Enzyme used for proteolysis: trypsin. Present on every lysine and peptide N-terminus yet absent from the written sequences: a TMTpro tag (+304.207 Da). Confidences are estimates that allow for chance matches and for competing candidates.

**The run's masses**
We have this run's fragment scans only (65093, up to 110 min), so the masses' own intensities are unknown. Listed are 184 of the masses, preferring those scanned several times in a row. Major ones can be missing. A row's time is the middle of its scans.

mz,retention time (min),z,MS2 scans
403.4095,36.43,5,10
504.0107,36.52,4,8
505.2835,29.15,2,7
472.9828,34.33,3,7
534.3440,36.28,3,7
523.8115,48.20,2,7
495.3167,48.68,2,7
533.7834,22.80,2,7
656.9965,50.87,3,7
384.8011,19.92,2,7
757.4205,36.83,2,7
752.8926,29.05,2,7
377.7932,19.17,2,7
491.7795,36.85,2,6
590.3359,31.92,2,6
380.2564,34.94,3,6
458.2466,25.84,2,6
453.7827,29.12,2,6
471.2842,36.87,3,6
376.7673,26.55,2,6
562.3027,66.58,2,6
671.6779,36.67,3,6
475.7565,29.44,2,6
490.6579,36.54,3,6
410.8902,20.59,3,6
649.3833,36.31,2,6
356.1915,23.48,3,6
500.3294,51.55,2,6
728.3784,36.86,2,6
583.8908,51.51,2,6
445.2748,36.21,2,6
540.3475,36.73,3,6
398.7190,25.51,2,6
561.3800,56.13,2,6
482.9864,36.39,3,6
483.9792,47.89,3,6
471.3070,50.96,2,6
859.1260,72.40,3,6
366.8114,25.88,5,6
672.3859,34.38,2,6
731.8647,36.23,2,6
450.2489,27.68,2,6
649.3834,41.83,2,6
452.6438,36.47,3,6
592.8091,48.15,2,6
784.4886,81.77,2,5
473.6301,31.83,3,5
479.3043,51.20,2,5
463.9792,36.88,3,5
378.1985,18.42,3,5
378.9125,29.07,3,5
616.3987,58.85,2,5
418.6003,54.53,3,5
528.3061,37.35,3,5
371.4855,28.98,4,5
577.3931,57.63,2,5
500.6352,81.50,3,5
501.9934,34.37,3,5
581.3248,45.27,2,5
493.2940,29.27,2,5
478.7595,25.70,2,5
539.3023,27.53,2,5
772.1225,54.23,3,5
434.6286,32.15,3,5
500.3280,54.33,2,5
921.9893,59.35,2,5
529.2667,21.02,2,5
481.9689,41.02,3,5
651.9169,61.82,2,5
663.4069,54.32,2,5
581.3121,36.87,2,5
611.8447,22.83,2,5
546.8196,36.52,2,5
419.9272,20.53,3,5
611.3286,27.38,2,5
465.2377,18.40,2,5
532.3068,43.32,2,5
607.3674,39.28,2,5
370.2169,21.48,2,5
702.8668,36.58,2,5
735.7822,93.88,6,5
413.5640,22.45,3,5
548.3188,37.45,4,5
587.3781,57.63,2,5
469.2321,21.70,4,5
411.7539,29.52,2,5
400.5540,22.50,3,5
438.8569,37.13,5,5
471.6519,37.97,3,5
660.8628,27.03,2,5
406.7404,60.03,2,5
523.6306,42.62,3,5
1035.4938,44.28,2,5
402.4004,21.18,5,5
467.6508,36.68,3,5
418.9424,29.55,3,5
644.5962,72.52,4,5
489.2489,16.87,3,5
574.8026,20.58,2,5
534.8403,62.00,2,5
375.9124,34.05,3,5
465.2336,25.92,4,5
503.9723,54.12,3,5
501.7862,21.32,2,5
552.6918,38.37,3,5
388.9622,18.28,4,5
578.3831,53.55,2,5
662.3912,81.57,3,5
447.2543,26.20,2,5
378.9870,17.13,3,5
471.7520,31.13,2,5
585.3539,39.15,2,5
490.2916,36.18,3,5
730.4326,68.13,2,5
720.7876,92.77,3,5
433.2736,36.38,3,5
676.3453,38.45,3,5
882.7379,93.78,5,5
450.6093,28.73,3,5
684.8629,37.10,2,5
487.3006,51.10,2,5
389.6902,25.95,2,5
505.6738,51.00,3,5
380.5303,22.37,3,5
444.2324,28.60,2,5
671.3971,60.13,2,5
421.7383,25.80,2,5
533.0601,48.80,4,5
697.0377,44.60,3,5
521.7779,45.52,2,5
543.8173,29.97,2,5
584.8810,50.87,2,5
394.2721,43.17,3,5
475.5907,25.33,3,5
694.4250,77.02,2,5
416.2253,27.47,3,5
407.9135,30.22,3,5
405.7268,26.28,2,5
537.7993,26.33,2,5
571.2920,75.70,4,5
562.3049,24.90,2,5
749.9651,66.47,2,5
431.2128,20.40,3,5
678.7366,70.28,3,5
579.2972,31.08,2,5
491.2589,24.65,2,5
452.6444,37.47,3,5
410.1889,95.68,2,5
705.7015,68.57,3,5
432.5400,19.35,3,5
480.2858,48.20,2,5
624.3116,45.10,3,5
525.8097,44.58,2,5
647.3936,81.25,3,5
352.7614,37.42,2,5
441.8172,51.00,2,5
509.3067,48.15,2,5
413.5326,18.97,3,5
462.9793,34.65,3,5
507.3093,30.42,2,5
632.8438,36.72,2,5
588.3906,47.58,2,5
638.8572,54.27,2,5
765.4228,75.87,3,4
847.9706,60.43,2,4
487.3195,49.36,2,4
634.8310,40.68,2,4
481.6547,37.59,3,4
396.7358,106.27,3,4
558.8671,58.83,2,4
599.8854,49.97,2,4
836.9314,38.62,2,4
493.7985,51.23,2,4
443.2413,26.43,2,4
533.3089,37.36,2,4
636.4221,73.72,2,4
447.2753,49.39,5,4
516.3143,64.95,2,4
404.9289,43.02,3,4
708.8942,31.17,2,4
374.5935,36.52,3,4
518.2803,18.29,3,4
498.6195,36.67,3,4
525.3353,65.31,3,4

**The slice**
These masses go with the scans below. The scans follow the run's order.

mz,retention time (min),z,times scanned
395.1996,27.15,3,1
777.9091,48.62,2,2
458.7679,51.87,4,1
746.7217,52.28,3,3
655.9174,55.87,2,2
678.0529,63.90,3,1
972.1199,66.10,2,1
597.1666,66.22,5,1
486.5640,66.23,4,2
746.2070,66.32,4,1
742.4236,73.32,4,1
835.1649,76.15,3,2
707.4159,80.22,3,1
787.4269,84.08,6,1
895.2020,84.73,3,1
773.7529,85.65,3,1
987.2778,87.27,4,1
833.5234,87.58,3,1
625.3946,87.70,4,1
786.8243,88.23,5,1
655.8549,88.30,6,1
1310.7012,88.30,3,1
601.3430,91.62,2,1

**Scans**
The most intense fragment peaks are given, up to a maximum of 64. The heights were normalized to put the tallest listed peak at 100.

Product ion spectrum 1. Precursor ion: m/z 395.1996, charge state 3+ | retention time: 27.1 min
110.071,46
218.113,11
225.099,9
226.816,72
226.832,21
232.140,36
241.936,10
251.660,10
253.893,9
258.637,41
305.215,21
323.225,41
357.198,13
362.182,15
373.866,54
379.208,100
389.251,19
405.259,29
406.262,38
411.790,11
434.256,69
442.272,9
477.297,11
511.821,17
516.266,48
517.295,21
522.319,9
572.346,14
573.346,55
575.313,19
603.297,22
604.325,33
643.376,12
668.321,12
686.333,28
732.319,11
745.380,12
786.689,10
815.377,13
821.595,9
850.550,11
Match: EM(ox)SHFGR
Conf.: very high, 99%
Lower-ranked matches: none
Ions assigned: 110.071 (immonium H), 225.099 (int. SH), 232.140 (y2), 258.637 (y4 2+), 305.215 (cleaved tag), 362.182 (y3-NH3), 373.866 (precursor-CH4SO 3+), 379.208 (y3), 406.262 (a1), 434.256 (b1), 516.266 (y4), 517.295 (b2-CH4SO), 603.297 (y5), 604.325 (b3-CH4SO), 668.321 (b3), 686.333 (y6-CH4SO), 732.319 (y6-H2O)

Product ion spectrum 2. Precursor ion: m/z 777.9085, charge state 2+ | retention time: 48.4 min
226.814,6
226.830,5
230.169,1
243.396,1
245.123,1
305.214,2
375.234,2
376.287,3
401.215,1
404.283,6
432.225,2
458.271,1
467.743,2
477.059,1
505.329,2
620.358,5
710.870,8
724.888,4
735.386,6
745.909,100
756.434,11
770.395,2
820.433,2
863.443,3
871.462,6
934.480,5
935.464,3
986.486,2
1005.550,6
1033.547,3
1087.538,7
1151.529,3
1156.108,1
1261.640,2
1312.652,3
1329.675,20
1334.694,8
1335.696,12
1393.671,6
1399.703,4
Match: VTDDQAVM(ox)LSR
Conf.: very high, 99%
Lower-ranked matches: none
Ions assigned: 245.123 (y2-NH3), 305.214 (cleaved tag), 375.234 (y3), 376.287 (a1), 404.283 (b1), 458.271 (y4-CH4SO), 505.329 (b2), 620.358 (b3), 735.386 (b4), 745.909 (precursor-CH4SO 2+), 756.434 (y7-CH4SO), 820.433 (y7), 863.443 (b5), 871.462 (y8-CH4SO), 934.480 (b6), 935.464 (y8), 986.486 (y9-CH4SO), 1005.550 (a7), 1033.547 (b7), 1087.538 (y10-CH4SO), 1151.529 (y10)

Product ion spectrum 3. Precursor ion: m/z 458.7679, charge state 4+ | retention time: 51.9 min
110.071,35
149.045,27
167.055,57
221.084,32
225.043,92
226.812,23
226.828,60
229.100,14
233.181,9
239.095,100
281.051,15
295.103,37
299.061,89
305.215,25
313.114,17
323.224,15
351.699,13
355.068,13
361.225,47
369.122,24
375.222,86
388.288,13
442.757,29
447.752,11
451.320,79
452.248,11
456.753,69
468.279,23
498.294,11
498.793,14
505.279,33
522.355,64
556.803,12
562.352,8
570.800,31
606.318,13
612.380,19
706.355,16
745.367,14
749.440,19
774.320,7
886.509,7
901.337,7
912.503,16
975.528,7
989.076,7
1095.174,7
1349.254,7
Match: HGLHYPMAVAK
Conf.: very high, 99%
Lower-ranked matches: none
Ions assigned: 110.071 (immonium H), 305.215 (cleaved tag), 375.222 (b4 2+), 447.752 (b5-H2O 2+), 451.320 (y1), 456.753 (b5 2+), 505.279 (b6 2+), 522.355 (y2), 570.800 (b7 2+), 606.318 (b8 2+), 612.380 (b3), 749.440 (b4), 912.503 (b5)

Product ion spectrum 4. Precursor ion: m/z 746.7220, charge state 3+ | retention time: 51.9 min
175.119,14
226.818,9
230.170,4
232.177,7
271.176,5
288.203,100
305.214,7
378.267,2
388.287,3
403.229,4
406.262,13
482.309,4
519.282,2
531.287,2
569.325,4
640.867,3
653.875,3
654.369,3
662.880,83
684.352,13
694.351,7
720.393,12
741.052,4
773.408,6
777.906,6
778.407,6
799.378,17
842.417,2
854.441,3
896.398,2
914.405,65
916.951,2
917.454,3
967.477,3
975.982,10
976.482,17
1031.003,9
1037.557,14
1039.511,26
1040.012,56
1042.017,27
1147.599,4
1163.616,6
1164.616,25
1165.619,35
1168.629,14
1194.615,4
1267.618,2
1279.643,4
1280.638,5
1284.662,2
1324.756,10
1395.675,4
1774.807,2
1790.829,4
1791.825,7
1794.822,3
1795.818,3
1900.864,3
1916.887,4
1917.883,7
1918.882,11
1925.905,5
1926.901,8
Match: TYDDDPTKYQDLR
Conf.: very high, 99%
Lower-ranked matches: none
Ions assigned: 175.119 (y1), 271.176 (y2-NH3), 288.203 (y2), 305.214 (cleaved tag), 378.267 (a1), 403.229 (y3), 406.262 (b1), 531.287 (y4), 569.325 (b2), 653.875 (y8-H2O 2+), 654.369 (y8-NH3 2+), 662.880 (y8 2+), 684.352 (b3), 694.351 (y5), 720.393 (y9 2+), 741.052 (precursor-NH3 3+), 777.906 (y10 2+), 778.407 (y10 2+ isotope), 799.378 (b4), 854.441 (b9 2+), 896.398 (b5-H2O), 914.405 (b5), 916.951 (y12 2+), 917.454 (y12 2+ isotope), 967.477 (b11-NH3 2+), 975.982 (b11 2+), 976.482 (b11 2+ isotope), 1037.557 (int. PTKYQD), 1324.756 (y8)

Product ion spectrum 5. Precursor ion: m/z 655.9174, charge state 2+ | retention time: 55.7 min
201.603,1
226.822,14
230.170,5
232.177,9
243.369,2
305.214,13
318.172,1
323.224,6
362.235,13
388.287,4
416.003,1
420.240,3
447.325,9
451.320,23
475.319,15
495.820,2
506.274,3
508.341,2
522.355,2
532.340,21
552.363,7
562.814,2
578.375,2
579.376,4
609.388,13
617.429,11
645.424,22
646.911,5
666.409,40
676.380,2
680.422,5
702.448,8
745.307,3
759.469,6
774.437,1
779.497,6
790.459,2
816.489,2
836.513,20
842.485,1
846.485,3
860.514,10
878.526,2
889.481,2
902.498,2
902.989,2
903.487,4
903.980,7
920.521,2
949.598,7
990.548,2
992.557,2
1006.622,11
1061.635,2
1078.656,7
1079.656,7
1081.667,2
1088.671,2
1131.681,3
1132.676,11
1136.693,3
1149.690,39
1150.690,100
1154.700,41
Match: GLGIGGTK
Conf.: very high, 99%
Lower-ranked matches: none
Ions assigned: 305.214 (cleaved tag), 362.235 (b1), 447.325 (a2), 451.320 (y1), 475.319 (b2), 532.340 (b3), 552.363 (y2), 609.388 (y3), 617.429 (a4), 645.424 (b4), 646.911 (precursor-H2O 2+), 666.409 (y4), 702.448 (b5), 759.469 (b6), 779.497 (y5), 836.513 (y6), 860.514 (b7), 949.598 (y7)

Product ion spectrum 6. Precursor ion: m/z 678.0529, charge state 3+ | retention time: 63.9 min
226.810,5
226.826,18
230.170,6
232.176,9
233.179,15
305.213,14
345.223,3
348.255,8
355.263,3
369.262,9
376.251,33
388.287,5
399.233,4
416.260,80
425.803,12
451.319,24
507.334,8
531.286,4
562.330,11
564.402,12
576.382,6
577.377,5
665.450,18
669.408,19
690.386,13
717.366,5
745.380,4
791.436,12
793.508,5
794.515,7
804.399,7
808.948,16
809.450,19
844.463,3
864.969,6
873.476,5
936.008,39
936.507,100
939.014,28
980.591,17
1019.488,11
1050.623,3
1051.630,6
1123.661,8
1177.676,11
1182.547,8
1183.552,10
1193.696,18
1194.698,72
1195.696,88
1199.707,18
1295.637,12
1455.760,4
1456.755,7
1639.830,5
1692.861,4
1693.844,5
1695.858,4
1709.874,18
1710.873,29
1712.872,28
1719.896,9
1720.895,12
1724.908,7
Match: KLYSQSWDAGLR
Conf.: very high, 99%
Lower-ranked matches: none
Ions assigned: 305.213 (cleaved tag), 345.223 (y3), 369.262 (b1 2+), 399.233 (y4-NH3), 416.260 (y4), 425.803 (b2 2+), 507.334 (b3 2+), 531.286 (y5), 717.366 (y6), 804.399 (y7), 808.948 (b8 2+), 809.450 (b8 2+ isotope), 844.463 (b9 2+), 1019.488 (y9), 1182.547 (y10), 1183.552 (y10 isotope), 1295.637 (y11)

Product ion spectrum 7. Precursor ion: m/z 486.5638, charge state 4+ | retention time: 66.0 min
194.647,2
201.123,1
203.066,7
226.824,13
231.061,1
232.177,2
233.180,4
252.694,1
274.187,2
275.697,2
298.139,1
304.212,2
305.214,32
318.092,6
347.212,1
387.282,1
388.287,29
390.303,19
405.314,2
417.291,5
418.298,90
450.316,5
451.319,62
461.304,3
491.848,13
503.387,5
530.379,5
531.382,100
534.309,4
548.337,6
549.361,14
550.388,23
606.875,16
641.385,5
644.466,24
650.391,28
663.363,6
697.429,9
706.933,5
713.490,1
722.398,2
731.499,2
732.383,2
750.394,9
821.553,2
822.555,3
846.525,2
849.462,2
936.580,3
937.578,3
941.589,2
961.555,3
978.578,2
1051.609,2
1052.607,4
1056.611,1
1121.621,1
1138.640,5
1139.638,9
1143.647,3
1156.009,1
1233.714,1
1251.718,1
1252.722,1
Match: IILSDDKVK
Conf.: very high, 99%
Lower-ranked matches: none
Ions assigned: 201.123 (int. LS), 203.066 (int. SD), 231.061 (int. DD), 275.697 (y2 2+), 305.214 (cleaved tag), 318.092 (int. SDD), 390.303 (a1), 418.298 (b1), 451.319 (y1), 491.848 (y3 2+), 503.387 (a2), 531.382 (b2), 548.337 (int. DK), 549.361 (y4 2+), 550.388 (y2), 606.875 (y5 2+), 641.385 (y6-H2O 2+), 644.466 (b3), 650.391 (y6 2+), 663.363 (int. DDK), 697.429 (b7 2+), 706.933 (y7 2+), 713.490 (b4-H2O), 731.499 (b4), 750.394 (int. SDDK), 846.525 (b5), 961.555 (b6)

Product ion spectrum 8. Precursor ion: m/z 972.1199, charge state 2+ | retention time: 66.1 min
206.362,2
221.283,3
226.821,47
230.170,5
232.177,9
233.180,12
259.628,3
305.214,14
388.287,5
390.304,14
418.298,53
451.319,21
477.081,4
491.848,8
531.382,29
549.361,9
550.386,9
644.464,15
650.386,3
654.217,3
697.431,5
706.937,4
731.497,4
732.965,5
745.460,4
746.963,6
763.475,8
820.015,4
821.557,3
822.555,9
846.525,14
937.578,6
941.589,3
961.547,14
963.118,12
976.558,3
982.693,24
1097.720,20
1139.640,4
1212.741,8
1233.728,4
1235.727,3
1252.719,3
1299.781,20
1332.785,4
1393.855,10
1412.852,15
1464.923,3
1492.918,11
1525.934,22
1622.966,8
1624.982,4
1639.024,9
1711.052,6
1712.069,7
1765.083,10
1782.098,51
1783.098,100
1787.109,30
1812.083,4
Same neutral mass as scan 7, in a different charge state and at about the same time. The peaks in common include that scan's b5, b6, b7 2+, y1, y2, y4 2+, y6 2+ and y7 2+.
Match: IILSDDKVK
Conf.: very high, 99%
Lower-ranked matches: none
Ions assigned: 305.214 (cleaved tag), 390.304 (a1), 418.298 (b1), 451.319 (y1), 531.382 (b2), 549.361 (y4 2+), 550.386 (y2), 644.464 (b3), 650.386 (y6 2+), 697.431 (b7 2+), 706.937 (y7 2+), 731.497 (b4), 746.963 (b8 2+), 763.475 (y8 2+), 846.525 (b5), 961.547 (b6), 963.118 (precursor-H2O 2+), 982.693 (y3), 1097.720 (y4), 1212.741 (y5), 1299.781 (y6), 1393.855 (b7), 1412.852 (y7), 1464.923 (a8), 1492.918 (b8), 1525.934 (y8)

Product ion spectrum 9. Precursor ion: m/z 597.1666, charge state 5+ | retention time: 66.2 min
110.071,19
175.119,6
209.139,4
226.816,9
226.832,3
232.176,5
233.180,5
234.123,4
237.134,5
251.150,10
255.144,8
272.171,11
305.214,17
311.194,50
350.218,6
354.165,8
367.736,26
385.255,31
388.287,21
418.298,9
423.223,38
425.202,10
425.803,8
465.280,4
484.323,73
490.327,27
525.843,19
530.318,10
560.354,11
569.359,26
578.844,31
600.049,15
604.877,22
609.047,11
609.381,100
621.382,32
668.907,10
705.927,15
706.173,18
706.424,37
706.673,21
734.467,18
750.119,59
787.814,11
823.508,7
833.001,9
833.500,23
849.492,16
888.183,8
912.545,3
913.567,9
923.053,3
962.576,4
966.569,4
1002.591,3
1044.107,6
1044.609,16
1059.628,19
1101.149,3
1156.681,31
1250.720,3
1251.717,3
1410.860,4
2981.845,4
Match: IKEASAQGKPPLDIHVLPR
Conf.: very high, 99%
Lower-ranked matches: none
Ions assigned: 110.071 (immonium H), 175.119 (y1), 209.139 (int. HV-CO), 237.134 (int. HV), 251.150 (int. IH), 255.144 (y2-NH3), 272.171 (y2), 305.214 (cleaved tag), 311.194 (y5 2+), 350.218 (int. IHV), 367.736 (y6 2+), 385.255 (y3), 418.298 (b1), 423.223 (int. PPLD), 425.803 (b2 2+), 484.323 (y4), 490.327 (b3 2+), 525.843 (b4 2+), 530.318 (y9 2+), 560.354 (b5-H2O 2+), 569.359 (b5 2+), 578.844 (y10 2+), 604.877 (b6 2+), 609.381 (b9 3+), 621.382 (y5), 668.907 (b7 2+), 734.467 (y6), 750.119 (b13 3+), 787.814 (b14 3+), 823.508 (y12 2+), 833.500 (b15 3+), 849.492 (y7), 913.567 (b9 2+), 923.053 (y14 2+), 962.576 (y8), 966.569 (y15 2+), 1059.628 (y9), 1156.681 (y10)

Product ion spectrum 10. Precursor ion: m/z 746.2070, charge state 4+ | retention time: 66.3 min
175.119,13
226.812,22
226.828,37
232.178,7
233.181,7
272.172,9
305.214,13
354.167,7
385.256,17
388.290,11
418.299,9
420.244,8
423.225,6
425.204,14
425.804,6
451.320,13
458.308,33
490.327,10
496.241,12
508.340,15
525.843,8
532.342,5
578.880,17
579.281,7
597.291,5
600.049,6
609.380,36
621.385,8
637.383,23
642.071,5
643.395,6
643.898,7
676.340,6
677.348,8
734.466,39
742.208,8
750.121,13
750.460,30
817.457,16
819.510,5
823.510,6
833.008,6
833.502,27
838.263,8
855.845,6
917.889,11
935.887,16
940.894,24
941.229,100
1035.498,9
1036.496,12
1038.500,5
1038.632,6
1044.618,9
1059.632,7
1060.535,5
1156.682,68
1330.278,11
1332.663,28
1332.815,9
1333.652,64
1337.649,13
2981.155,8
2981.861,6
The same neutral mass as scan 9, at another charge and at about the same time. The peaks in common include that scan's y1, y2, y3, y5, y6, y9, y10 and y12 2+.
Match: IKEASAQGKPPLDIHVLPR
Conf.: very high, 99%
Lower-ranked matches: none
Ions assigned: 175.119 (y1), 272.172 (y2), 305.214 (cleaved tag), 385.256 (y3), 418.299 (b1), 423.225 (int. PPLD), 425.804 (b2 2+), 490.327 (b3 2+), 525.843 (b4 2+), 609.380 (b9 3+), 621.385 (y5), 734.466 (y6), 750.121 (b13 3+), 750.460 (b13 3+ isotope), 823.510 (y12 2+), 833.502 (b15 3+), 1059.632 (y9), 1156.682 (y10)

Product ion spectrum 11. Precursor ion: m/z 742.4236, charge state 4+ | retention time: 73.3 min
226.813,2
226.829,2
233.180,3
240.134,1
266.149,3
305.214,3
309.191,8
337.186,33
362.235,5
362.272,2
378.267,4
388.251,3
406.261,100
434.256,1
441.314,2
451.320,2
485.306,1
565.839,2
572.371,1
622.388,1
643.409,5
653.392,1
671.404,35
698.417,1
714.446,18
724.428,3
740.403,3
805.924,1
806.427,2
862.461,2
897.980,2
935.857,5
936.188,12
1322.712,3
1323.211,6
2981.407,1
Match: ETYKYADMLAMSAKK
Conf.: very high, 99%
Lower-ranked matches: none
Ions assigned: 305.214 (cleaved tag), 406.261 (a1), 434.256 (b1), 451.320 (y1), 565.839 (b4 2+), 622.388 (y6 2+), 740.403 (b7 2+), 805.924 (b8 2+), 806.427 (b8 2+ isotope), 862.461 (b9 2+), 897.980 (b10 2+)

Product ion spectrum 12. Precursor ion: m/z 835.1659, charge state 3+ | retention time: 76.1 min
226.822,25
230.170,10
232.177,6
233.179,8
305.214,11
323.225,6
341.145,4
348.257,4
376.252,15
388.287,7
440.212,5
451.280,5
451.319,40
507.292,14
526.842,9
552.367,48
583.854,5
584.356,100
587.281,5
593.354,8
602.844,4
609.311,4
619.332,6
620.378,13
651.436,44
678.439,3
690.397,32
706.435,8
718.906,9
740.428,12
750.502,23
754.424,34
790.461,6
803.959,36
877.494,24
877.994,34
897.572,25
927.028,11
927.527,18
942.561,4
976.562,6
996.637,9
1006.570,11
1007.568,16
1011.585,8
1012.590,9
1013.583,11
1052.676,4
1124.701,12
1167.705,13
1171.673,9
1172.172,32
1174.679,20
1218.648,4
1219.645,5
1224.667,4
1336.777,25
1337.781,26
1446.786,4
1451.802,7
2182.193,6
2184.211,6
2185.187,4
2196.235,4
Match: AMIKDPDGAVFVVTK
Conf.: very high, 99%
Lower-ranked matches: none
Ions assigned: 305.214 (cleaved tag), 341.145 (int. PDGA), 348.257 (a1), 376.252 (b1), 440.212 (int. PDGAV), 451.319 (y1), 507.292 (b2), 526.842 (b4 2+), 552.367 (y2), 584.356 (b5 2+), 587.281 (int. PDGAVF), 620.378 (b3), 651.436 (y3), 690.397 (b7 2+), 718.906 (b8 2+), 750.502 (y4), 754.424 (b9 2+), 803.959 (b10 2+), 877.494 (b11 2+), 877.994 (b11 2+ isotope), 897.572 (y5), 927.028 (b12 2+), 927.527 (b12 2+ isotope), 942.561 (y12 2+), 976.562 (b13 2+), 996.637 (y6), 1052.676 (b4), 1124.701 (y8), 1167.705 (b5), 1336.777 (y10), 1337.781 (y10 isotope), 1451.802 (y11)

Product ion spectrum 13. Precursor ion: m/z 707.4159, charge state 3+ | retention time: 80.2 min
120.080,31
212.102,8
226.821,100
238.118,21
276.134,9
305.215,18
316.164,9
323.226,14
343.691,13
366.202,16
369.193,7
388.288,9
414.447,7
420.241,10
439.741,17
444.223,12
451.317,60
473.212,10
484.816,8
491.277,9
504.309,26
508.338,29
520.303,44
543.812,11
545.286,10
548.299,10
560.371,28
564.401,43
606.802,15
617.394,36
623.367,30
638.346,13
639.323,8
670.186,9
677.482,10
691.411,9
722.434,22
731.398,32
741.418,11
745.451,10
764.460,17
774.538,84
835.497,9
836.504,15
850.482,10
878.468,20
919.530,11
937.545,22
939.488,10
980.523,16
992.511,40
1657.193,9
Match: TNPNFNPASVPLLK
Conf.: very high, 99%
Lower-ranked matches: none
Ions assigned: 120.080 (immonium F), 305.215 (cleaved tag), 451.317 (y1), 473.212 (int. NPNF), 520.303 (b2), 564.401 (y2), 677.482 (y3), 731.398 (b4), 774.538 (y4), 878.468 (b5), 992.511 (b6)

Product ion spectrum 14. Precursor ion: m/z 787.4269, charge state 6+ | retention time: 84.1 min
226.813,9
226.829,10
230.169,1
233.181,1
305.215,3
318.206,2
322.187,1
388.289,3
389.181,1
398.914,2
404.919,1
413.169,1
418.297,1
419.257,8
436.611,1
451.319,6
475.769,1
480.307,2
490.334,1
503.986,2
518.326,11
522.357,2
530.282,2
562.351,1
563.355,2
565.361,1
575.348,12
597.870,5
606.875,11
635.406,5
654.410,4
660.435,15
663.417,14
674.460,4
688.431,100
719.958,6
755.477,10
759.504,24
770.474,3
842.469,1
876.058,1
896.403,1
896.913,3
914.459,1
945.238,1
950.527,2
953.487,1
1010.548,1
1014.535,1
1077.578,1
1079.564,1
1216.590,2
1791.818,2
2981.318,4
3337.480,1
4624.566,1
Match: KTSSLSILAIAGVEPYQEKPGEEYMNEAQLAHFR
Conf.: high, 90%
Lower-ranked matches: none
Ions assigned: 305.215 (cleaved tag), 322.187 (y2), 389.181 (int. PYQ), 413.169 (int. PGEE), 530.282 (y4), 563.355 (b5 2+), 597.870 (b6-H2O 2+), 606.875 (b6 2+), 654.410 (b7-H2O 2+), 663.417 (b7 2+), 719.958 (b8 2+), 755.477 (b9 2+), 842.469 (y7), 876.058 (b12 2+), 896.403 (y15 2+), 914.459 (y20 3+), 950.527 (int. PYQEK), 953.487 (y8-H2O), 1216.590 (y10), 1791.818 (y15)

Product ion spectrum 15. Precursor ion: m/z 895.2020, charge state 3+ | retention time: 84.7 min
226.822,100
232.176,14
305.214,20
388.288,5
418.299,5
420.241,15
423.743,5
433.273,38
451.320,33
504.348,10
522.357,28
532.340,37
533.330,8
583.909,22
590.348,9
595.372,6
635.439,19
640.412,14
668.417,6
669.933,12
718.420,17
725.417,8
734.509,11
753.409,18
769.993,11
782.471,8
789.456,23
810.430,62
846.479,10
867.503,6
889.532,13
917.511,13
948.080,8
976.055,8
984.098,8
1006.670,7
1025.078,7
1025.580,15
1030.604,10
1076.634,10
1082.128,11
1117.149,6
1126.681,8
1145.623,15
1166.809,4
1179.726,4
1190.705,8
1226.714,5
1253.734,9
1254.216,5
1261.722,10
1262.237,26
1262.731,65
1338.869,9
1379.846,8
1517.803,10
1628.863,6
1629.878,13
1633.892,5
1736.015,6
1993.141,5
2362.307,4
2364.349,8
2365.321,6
Match: QVWAGAIDTVGDKVLAK
Conf.: very high, 99%
Lower-ranked matches: none
Ions assigned: 305.214 (cleaved tag), 433.273 (b1), 451.320 (y1), 504.348 (a2), 522.357 (y2), 532.340 (b2), 583.909 (y5 2+), 635.439 (y3), 669.933 (y7 2+), 718.420 (b3), 734.509 (y4), 769.993 (y9 2+), 789.456 (b4), 846.479 (b5), 889.532 (precursor-NH3 3+), 917.511 (b6), 948.080 (y13 2+), 1025.078 (b14 2+), 1025.580 (b14 2+ isotope), 1030.604 (b7), 1076.634 (y15 2+), 1117.149 (b16 2+), 1145.623 (b8), 1166.809 (y5), 1338.869 (y7), 1517.803 (b12)

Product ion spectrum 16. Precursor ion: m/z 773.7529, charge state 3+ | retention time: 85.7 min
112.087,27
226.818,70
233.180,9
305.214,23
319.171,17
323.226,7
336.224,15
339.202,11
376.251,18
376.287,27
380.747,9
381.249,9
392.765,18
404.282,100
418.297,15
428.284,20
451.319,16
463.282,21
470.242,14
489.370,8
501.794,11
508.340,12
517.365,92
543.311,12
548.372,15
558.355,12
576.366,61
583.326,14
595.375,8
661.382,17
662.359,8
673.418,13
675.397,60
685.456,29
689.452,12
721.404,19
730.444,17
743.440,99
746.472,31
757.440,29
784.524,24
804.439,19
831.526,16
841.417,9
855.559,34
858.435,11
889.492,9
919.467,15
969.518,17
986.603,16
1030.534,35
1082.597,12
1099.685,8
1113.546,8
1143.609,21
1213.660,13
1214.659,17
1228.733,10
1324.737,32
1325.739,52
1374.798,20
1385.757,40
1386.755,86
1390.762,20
Match: IVTAAALFDGHDASINIMR
Conf.: high, 90%
Lower-ranked matches: none
Ions assigned: 112.087 (immonium R-NH3), 305.214 (cleaved tag), 418.297 (b1), 489.370 (a2), 517.365 (b2), 689.452 (b4), 804.439 (y7), 831.526 (b6), 919.467 (y8), 1113.546 (y10)

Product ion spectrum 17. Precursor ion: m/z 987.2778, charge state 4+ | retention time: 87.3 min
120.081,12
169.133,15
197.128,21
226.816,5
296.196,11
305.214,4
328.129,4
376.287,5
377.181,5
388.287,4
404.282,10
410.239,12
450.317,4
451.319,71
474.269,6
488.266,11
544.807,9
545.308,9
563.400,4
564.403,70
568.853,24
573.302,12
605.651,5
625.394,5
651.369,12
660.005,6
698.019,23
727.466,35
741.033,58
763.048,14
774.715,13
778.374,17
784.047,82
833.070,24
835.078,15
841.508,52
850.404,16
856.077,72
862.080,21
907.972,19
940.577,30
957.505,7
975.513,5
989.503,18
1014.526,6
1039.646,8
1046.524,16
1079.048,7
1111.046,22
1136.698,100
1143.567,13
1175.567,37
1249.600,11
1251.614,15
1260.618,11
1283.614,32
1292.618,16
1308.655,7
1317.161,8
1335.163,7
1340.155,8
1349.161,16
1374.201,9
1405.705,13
Match: VM(ox)VTSHLGRPTEGEYNEEFSLLPVVNYLK
Conf.: very high, 99%
Lower-ranked matches: none
Ions assigned: 120.081 (immonium F), 169.133 (int. PV-CO), 197.128 (int. PV), 296.196 (int. PVV), 305.214 (cleaved tag), 376.287 (a1), 377.181 (int. VNY), 404.282 (b1), 410.239 (int. PVVN), 451.319 (y1), 488.266 (b6 2+), 544.807 (b7 2+), 545.308 (b7 2+ isotope), 564.403 (y2), 568.853 (y7 2+), 573.302 (int. PVVNY), 605.651 (b14 3+), 625.394 (y8 2+), 651.369 (b9 2+), 660.005 (b15 3+), 698.019 (b16 3+), 727.466 (y3), 741.033 (b17 3+), 784.047 (b18 3+), 833.070 (b19 3+), 841.508 (y4), 862.080 (b20 3+), 907.972 (b14 2+), 940.577 (y5), 957.505 (b6-H2O), 989.503 (b15 2+), 1039.646 (y6), 1046.524 (b16 2+), 1111.046 (b17 2+), 1136.698 (y7), 1175.567 (b18 2+), 1283.614 (b20-H2O 2+), 1292.618 (b20 2+), 1340.155 (b21-H2O 2+), 1349.161 (b21 2+), 1405.705 (b22 2+)

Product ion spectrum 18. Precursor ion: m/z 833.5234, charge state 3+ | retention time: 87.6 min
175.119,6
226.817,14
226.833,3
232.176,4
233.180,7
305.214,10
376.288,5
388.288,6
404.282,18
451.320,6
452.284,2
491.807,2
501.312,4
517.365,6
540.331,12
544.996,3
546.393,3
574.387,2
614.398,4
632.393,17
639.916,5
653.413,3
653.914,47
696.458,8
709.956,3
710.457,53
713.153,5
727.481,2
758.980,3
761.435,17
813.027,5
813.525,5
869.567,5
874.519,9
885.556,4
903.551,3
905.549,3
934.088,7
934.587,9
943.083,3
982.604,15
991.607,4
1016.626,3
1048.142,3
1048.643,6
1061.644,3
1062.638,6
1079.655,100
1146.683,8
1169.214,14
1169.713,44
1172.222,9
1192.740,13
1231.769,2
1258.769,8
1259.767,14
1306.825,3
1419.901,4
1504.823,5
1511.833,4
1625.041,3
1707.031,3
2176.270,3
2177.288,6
Match: VIDEIKLPPGTIIGAVVR
Conf.: very high, 99%
Lower-ranked matches: none
Ions assigned: 175.119 (y1), 305.214 (cleaved tag), 376.288 (a1), 404.282 (b1), 491.807 (y10 2+), 501.312 (y5), 517.365 (b2), 540.331 (y11 2+), 546.393 (int. IK), 614.398 (y6), 632.393 (b3), 653.914 (b6 2+), 710.457 (b7 2+), 727.481 (y7), 758.980 (b8 2+), 761.435 (b4), 813.027 (y13 2+), 813.525 (y13 2+ isotope), 869.567 (y14 2+), 874.519 (b5), 885.556 (y9), 934.088 (y15 2+), 934.587 (y15 2+ isotope), 943.083 (b12 2+), 982.604 (y10), 991.607 (y16 2+), 1048.142 (y17 2+), 1048.643 (y17 2+ isotope), 1061.644 (y11-H2O), 1062.638 (y11-NH3), 1079.655 (y11), 1192.740 (y12), 1306.825 (b6), 1419.901 (b7), 1625.041 (y13)

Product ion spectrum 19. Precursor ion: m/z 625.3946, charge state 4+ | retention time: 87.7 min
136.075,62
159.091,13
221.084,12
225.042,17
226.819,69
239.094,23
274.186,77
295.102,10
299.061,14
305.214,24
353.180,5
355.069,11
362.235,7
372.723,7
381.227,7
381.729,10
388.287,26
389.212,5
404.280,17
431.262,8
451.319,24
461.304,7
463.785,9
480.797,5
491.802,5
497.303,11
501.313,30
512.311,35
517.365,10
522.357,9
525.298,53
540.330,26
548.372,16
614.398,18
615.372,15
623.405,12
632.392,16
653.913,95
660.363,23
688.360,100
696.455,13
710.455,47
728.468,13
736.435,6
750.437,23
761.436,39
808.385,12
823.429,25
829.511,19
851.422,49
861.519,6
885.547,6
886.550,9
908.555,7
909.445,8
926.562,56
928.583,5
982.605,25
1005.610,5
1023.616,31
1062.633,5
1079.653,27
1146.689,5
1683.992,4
Same neutral mass as scan 18, in a different charge state and at about the same time. Recurring here: scan 18's b7 2+, y5, y6, y9, y10, y10 2+, y11 and y11 2+.
Match: VIDEIKLPPGTIIGAVVR
Conf.: very high, 99%
Lower-ranked matches: none
Ions assigned: 274.186 (y2), 305.214 (cleaved tag), 353.180 (int. PPGT), 404.280 (b1), 491.802 (y10 2+), 501.313 (y5), 517.365 (b2), 540.330 (y11 2+), 614.398 (y6), 632.392 (b3), 653.913 (b6 2+), 710.455 (b7 2+), 761.436 (b4), 885.547 (y9), 982.605 (y10), 1062.633 (y11-NH3), 1079.653 (y11)
Likely interfering peptide: GYYYPPTLLLDVR, 3+, precursor 625.35. Ions: 389.212 (y3), 525.298 (b2), 688.360 (b3), 728.468 (y6), 829.511 (y7), 851.422 (b4), 926.562 (y8), 1023.616 (y9)

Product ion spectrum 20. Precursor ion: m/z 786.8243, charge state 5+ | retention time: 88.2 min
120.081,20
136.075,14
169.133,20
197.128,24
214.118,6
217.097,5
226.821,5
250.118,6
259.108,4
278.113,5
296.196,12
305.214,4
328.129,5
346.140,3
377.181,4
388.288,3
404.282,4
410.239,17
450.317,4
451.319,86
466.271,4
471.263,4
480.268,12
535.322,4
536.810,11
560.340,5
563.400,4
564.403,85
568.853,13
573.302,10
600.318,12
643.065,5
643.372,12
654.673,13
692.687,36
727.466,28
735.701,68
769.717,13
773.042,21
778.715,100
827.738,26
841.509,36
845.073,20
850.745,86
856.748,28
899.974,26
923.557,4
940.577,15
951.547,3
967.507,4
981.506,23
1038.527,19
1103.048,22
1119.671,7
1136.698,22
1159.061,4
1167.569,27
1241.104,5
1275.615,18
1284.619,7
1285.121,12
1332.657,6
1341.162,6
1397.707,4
Against scan 17, the neutral mass is about 16.00 Da lighter. The peaks in common include that scan's b1, y1, y2, y3, y4, y5, y7 and y7 2+. Shifted by that mass, divided by the ion's charge: scan 17's b6 2+ to 480.268, b7 2+ to 536.810, b9 2+ to 643.372, b14 2+ to 899.974, b14 3+ to 600.318.
Match: VMVTSHLGRPTEGEYNEEFSLLPVVNYLK
Conf.: very high, 99%
Lower-ranked matches: none
Ions assigned: 120.081 (immonium F), 136.075 (immonium Y), 169.133 (int. PV-CO), 197.128 (int. PV), 214.118 (int. VN), 250.118 (int. YN-CO), 278.113 (int. YN), 296.196 (int. PVV), 305.214 (cleaved tag), 377.181 (int. VNY), 404.282 (b1), 410.239 (int. PVVN), 451.319 (y1), 471.263 (b6-H2O 2+), 480.268 (b6 2+), 535.322 (b2), 536.810 (b7 2+), 560.340 (y7-NH3 2+), 564.403 (y2), 568.853 (y7 2+), 573.302 (int. PVVNY), 600.318 (b14 3+), 643.372 (b9 2+), 654.673 (b15 3+), 692.687 (b16 3+), 727.466 (y3), 735.701 (b17 3+), 778.715 (b18 3+), 827.738 (b19 3+), 841.509 (y4), 856.748 (b20 3+), 899.974 (b14 2+), 923.557 (y5-NH3), 940.577 (y5), 981.506 (b15 2+), 1038.527 (b16 2+), 1103.048 (b17 2+), 1119.671 (y7-NH3), 1136.698 (y7), 1159.061 (b18-NH3 2+), 1167.569 (b18 2+), 1241.104 (b19 2+), 1275.615 (b20-H2O 2+), 1284.619 (b20 2+), 1285.121 (b20 2+ isotope), 1332.657 (b21-NH3 2+), 1341.162 (b21 2+), 1397.707 (b22 2+)

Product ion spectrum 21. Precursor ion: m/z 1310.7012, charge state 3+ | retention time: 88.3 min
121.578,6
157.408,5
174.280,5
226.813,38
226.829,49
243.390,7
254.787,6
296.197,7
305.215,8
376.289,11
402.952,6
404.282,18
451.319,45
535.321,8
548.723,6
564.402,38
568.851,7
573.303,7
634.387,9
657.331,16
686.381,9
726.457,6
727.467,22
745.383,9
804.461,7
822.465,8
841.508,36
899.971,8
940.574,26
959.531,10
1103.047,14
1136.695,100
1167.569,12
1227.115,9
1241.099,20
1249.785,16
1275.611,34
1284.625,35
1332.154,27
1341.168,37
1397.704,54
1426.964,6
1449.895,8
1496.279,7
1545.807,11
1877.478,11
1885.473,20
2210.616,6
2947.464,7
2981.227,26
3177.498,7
Same neutral mass as scan 20, in a different charge state and at about the same time. The peaks in common include that scan's b22 2+, y1, y2, y3, y4, y5, y7 and y7 2+.
Match: VMVTSHLGRPTEGEYNEEFSLLPVVNYLK
Conf.: very high, 99%
Lower-ranked matches: none
Ions assigned: 296.197 (int. PVV), 305.215 (cleaved tag), 376.289 (a1), 404.282 (b1), 451.319 (y1), 535.321 (b2), 564.402 (y2), 568.851 (y7 2+), 573.303 (int. PVVNY), 634.387 (b3), 686.381 (int. PVVNYL), 727.467 (y3), 804.461 (b5-H2O), 822.465 (b5), 841.508 (y4), 899.971 (b14 2+), 940.574 (y5), 959.531 (b6), 1103.047 (b17 2+), 1136.695 (y7), 1167.569 (b18 2+), 1241.099 (b19 2+), 1249.785 (y8), 1275.611 (b20-H2O 2+), 1284.625 (b20 2+), 1332.154 (b21-H2O 2+), 1341.168 (b21 2+), 1397.704 (b22 2+), 1449.895 (y10), 1545.807 (y24-H2O 2+)

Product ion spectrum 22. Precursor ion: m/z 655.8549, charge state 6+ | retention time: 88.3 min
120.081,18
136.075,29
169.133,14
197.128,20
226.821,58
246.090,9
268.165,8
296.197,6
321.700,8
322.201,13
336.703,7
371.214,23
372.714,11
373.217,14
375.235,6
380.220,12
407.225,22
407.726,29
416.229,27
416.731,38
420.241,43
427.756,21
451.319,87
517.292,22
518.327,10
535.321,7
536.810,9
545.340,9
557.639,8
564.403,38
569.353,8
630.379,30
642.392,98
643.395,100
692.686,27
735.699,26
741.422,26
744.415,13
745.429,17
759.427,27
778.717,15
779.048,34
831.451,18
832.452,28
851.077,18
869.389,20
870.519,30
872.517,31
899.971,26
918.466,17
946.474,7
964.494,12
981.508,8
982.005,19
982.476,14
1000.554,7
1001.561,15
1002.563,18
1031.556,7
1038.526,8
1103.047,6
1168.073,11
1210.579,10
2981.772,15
Same neutral mass as scan 20, in a different charge state and at about the same time. Recurring here: that scan's b15 2+, b16 2+, b16 3+, b17 2+, b17 3+, b18 3+, y1 and y2.
Match: VMVTSHLGRPTEGEYNEEFSLLPVVNYLK
Conf.: high, 90%
Lower-ranked matches: none
Ions assigned: 120.081 (immonium F), 136.075 (immonium Y), 296.197 (int. PVV), 451.319 (y1), 535.321 (b2), 536.810 (b7 2+), 564.403 (y2), 692.686 (b16 3+), 735.699 (b17 3+), 778.717 (b18 3+), 779.048 (b18 3+ isotope), 899.971 (b14 2+), 964.494 (b23 3+), 981.508 (b15 2+), 982.005 (b15 2+ isotope), 1038.526 (b16 2+), 1103.047 (b17 2+)

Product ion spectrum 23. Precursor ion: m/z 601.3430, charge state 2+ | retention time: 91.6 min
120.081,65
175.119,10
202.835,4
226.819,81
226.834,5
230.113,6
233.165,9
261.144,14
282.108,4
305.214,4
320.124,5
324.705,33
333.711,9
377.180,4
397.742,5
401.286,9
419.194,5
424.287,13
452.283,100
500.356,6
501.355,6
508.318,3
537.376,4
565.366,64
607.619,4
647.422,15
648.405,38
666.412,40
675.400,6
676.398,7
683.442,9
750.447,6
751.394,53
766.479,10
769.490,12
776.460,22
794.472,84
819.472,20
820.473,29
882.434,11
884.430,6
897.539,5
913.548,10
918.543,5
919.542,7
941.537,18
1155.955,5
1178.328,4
Match: FITQFLE
Conf.: high, 90%
Lower-ranked matches: none
Ions assigned: 120.081 (immonium F), 230.113 (int. TQ), 261.144 (y2), 305.214 (cleaved tag), 377.180 (int. TQF), 424.287 (a1), 452.283 (b1), 537.376 (a2), 565.366 (b2), 648.405 (b3-H2O), 666.412 (b3), 766.479 (a4), 776.460 (b4-H2O), 794.472 (b4), 913.548 (a5), 941.537 (b5)
Likely interfering peptide: FPSDMVGDFVLLR, 3+, precursor 600.66. Ions: 175.119 (y1), 401.286 (y3), 500.356 (y4), 647.422 (y5), 751.394 (b4), 819.472 (y7), 882.434 (b5), 918.543 (y8)

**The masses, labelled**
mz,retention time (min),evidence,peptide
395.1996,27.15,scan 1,EM(ox)SHFGR
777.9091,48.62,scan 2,VTDDQAVM(ox)LSR
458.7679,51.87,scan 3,HGLHYPMAVAK
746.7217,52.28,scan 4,TYDDDPTKYQDLR
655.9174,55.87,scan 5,GLGIGGTK
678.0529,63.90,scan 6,KLYSQSWDAGLR
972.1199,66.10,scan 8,IILSDDKVK
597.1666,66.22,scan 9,IKEASAQGKPPLDIHVLPR
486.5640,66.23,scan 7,IILSDDKVK
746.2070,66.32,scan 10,IKEASAQGKPPLDIHVLPR
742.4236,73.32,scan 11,ETYKYADMLAMSAKK
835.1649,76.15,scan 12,AMIKDPDGAVFVVTK
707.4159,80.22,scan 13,TNPNFNPASVPLLK
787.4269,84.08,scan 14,KTSSLSILAIAGVEPYQEKPGEEYMNEAQLAHFR
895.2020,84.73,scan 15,QVWAGAIDTVGDKVLAK
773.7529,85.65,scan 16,IVTAAALFDGHDASINIMR
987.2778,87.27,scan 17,VM(ox)VTSHLGRPTEGEYNEEFSLLPVVNYLK
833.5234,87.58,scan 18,VIDEIKLPPGTIIGAVVR
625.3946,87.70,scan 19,VIDEIKLPPGTIIGAVVR
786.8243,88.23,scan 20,VMVTSHLGRPTEGEYNEEFSLLPVVNYLK
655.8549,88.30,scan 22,VMVTSHLGRPTEGEYNEEFSLLPVVNYLK
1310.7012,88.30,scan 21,VMVTSHLGRPTEGEYNEEFSLLPVVNYLK
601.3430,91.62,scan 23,FITQFLE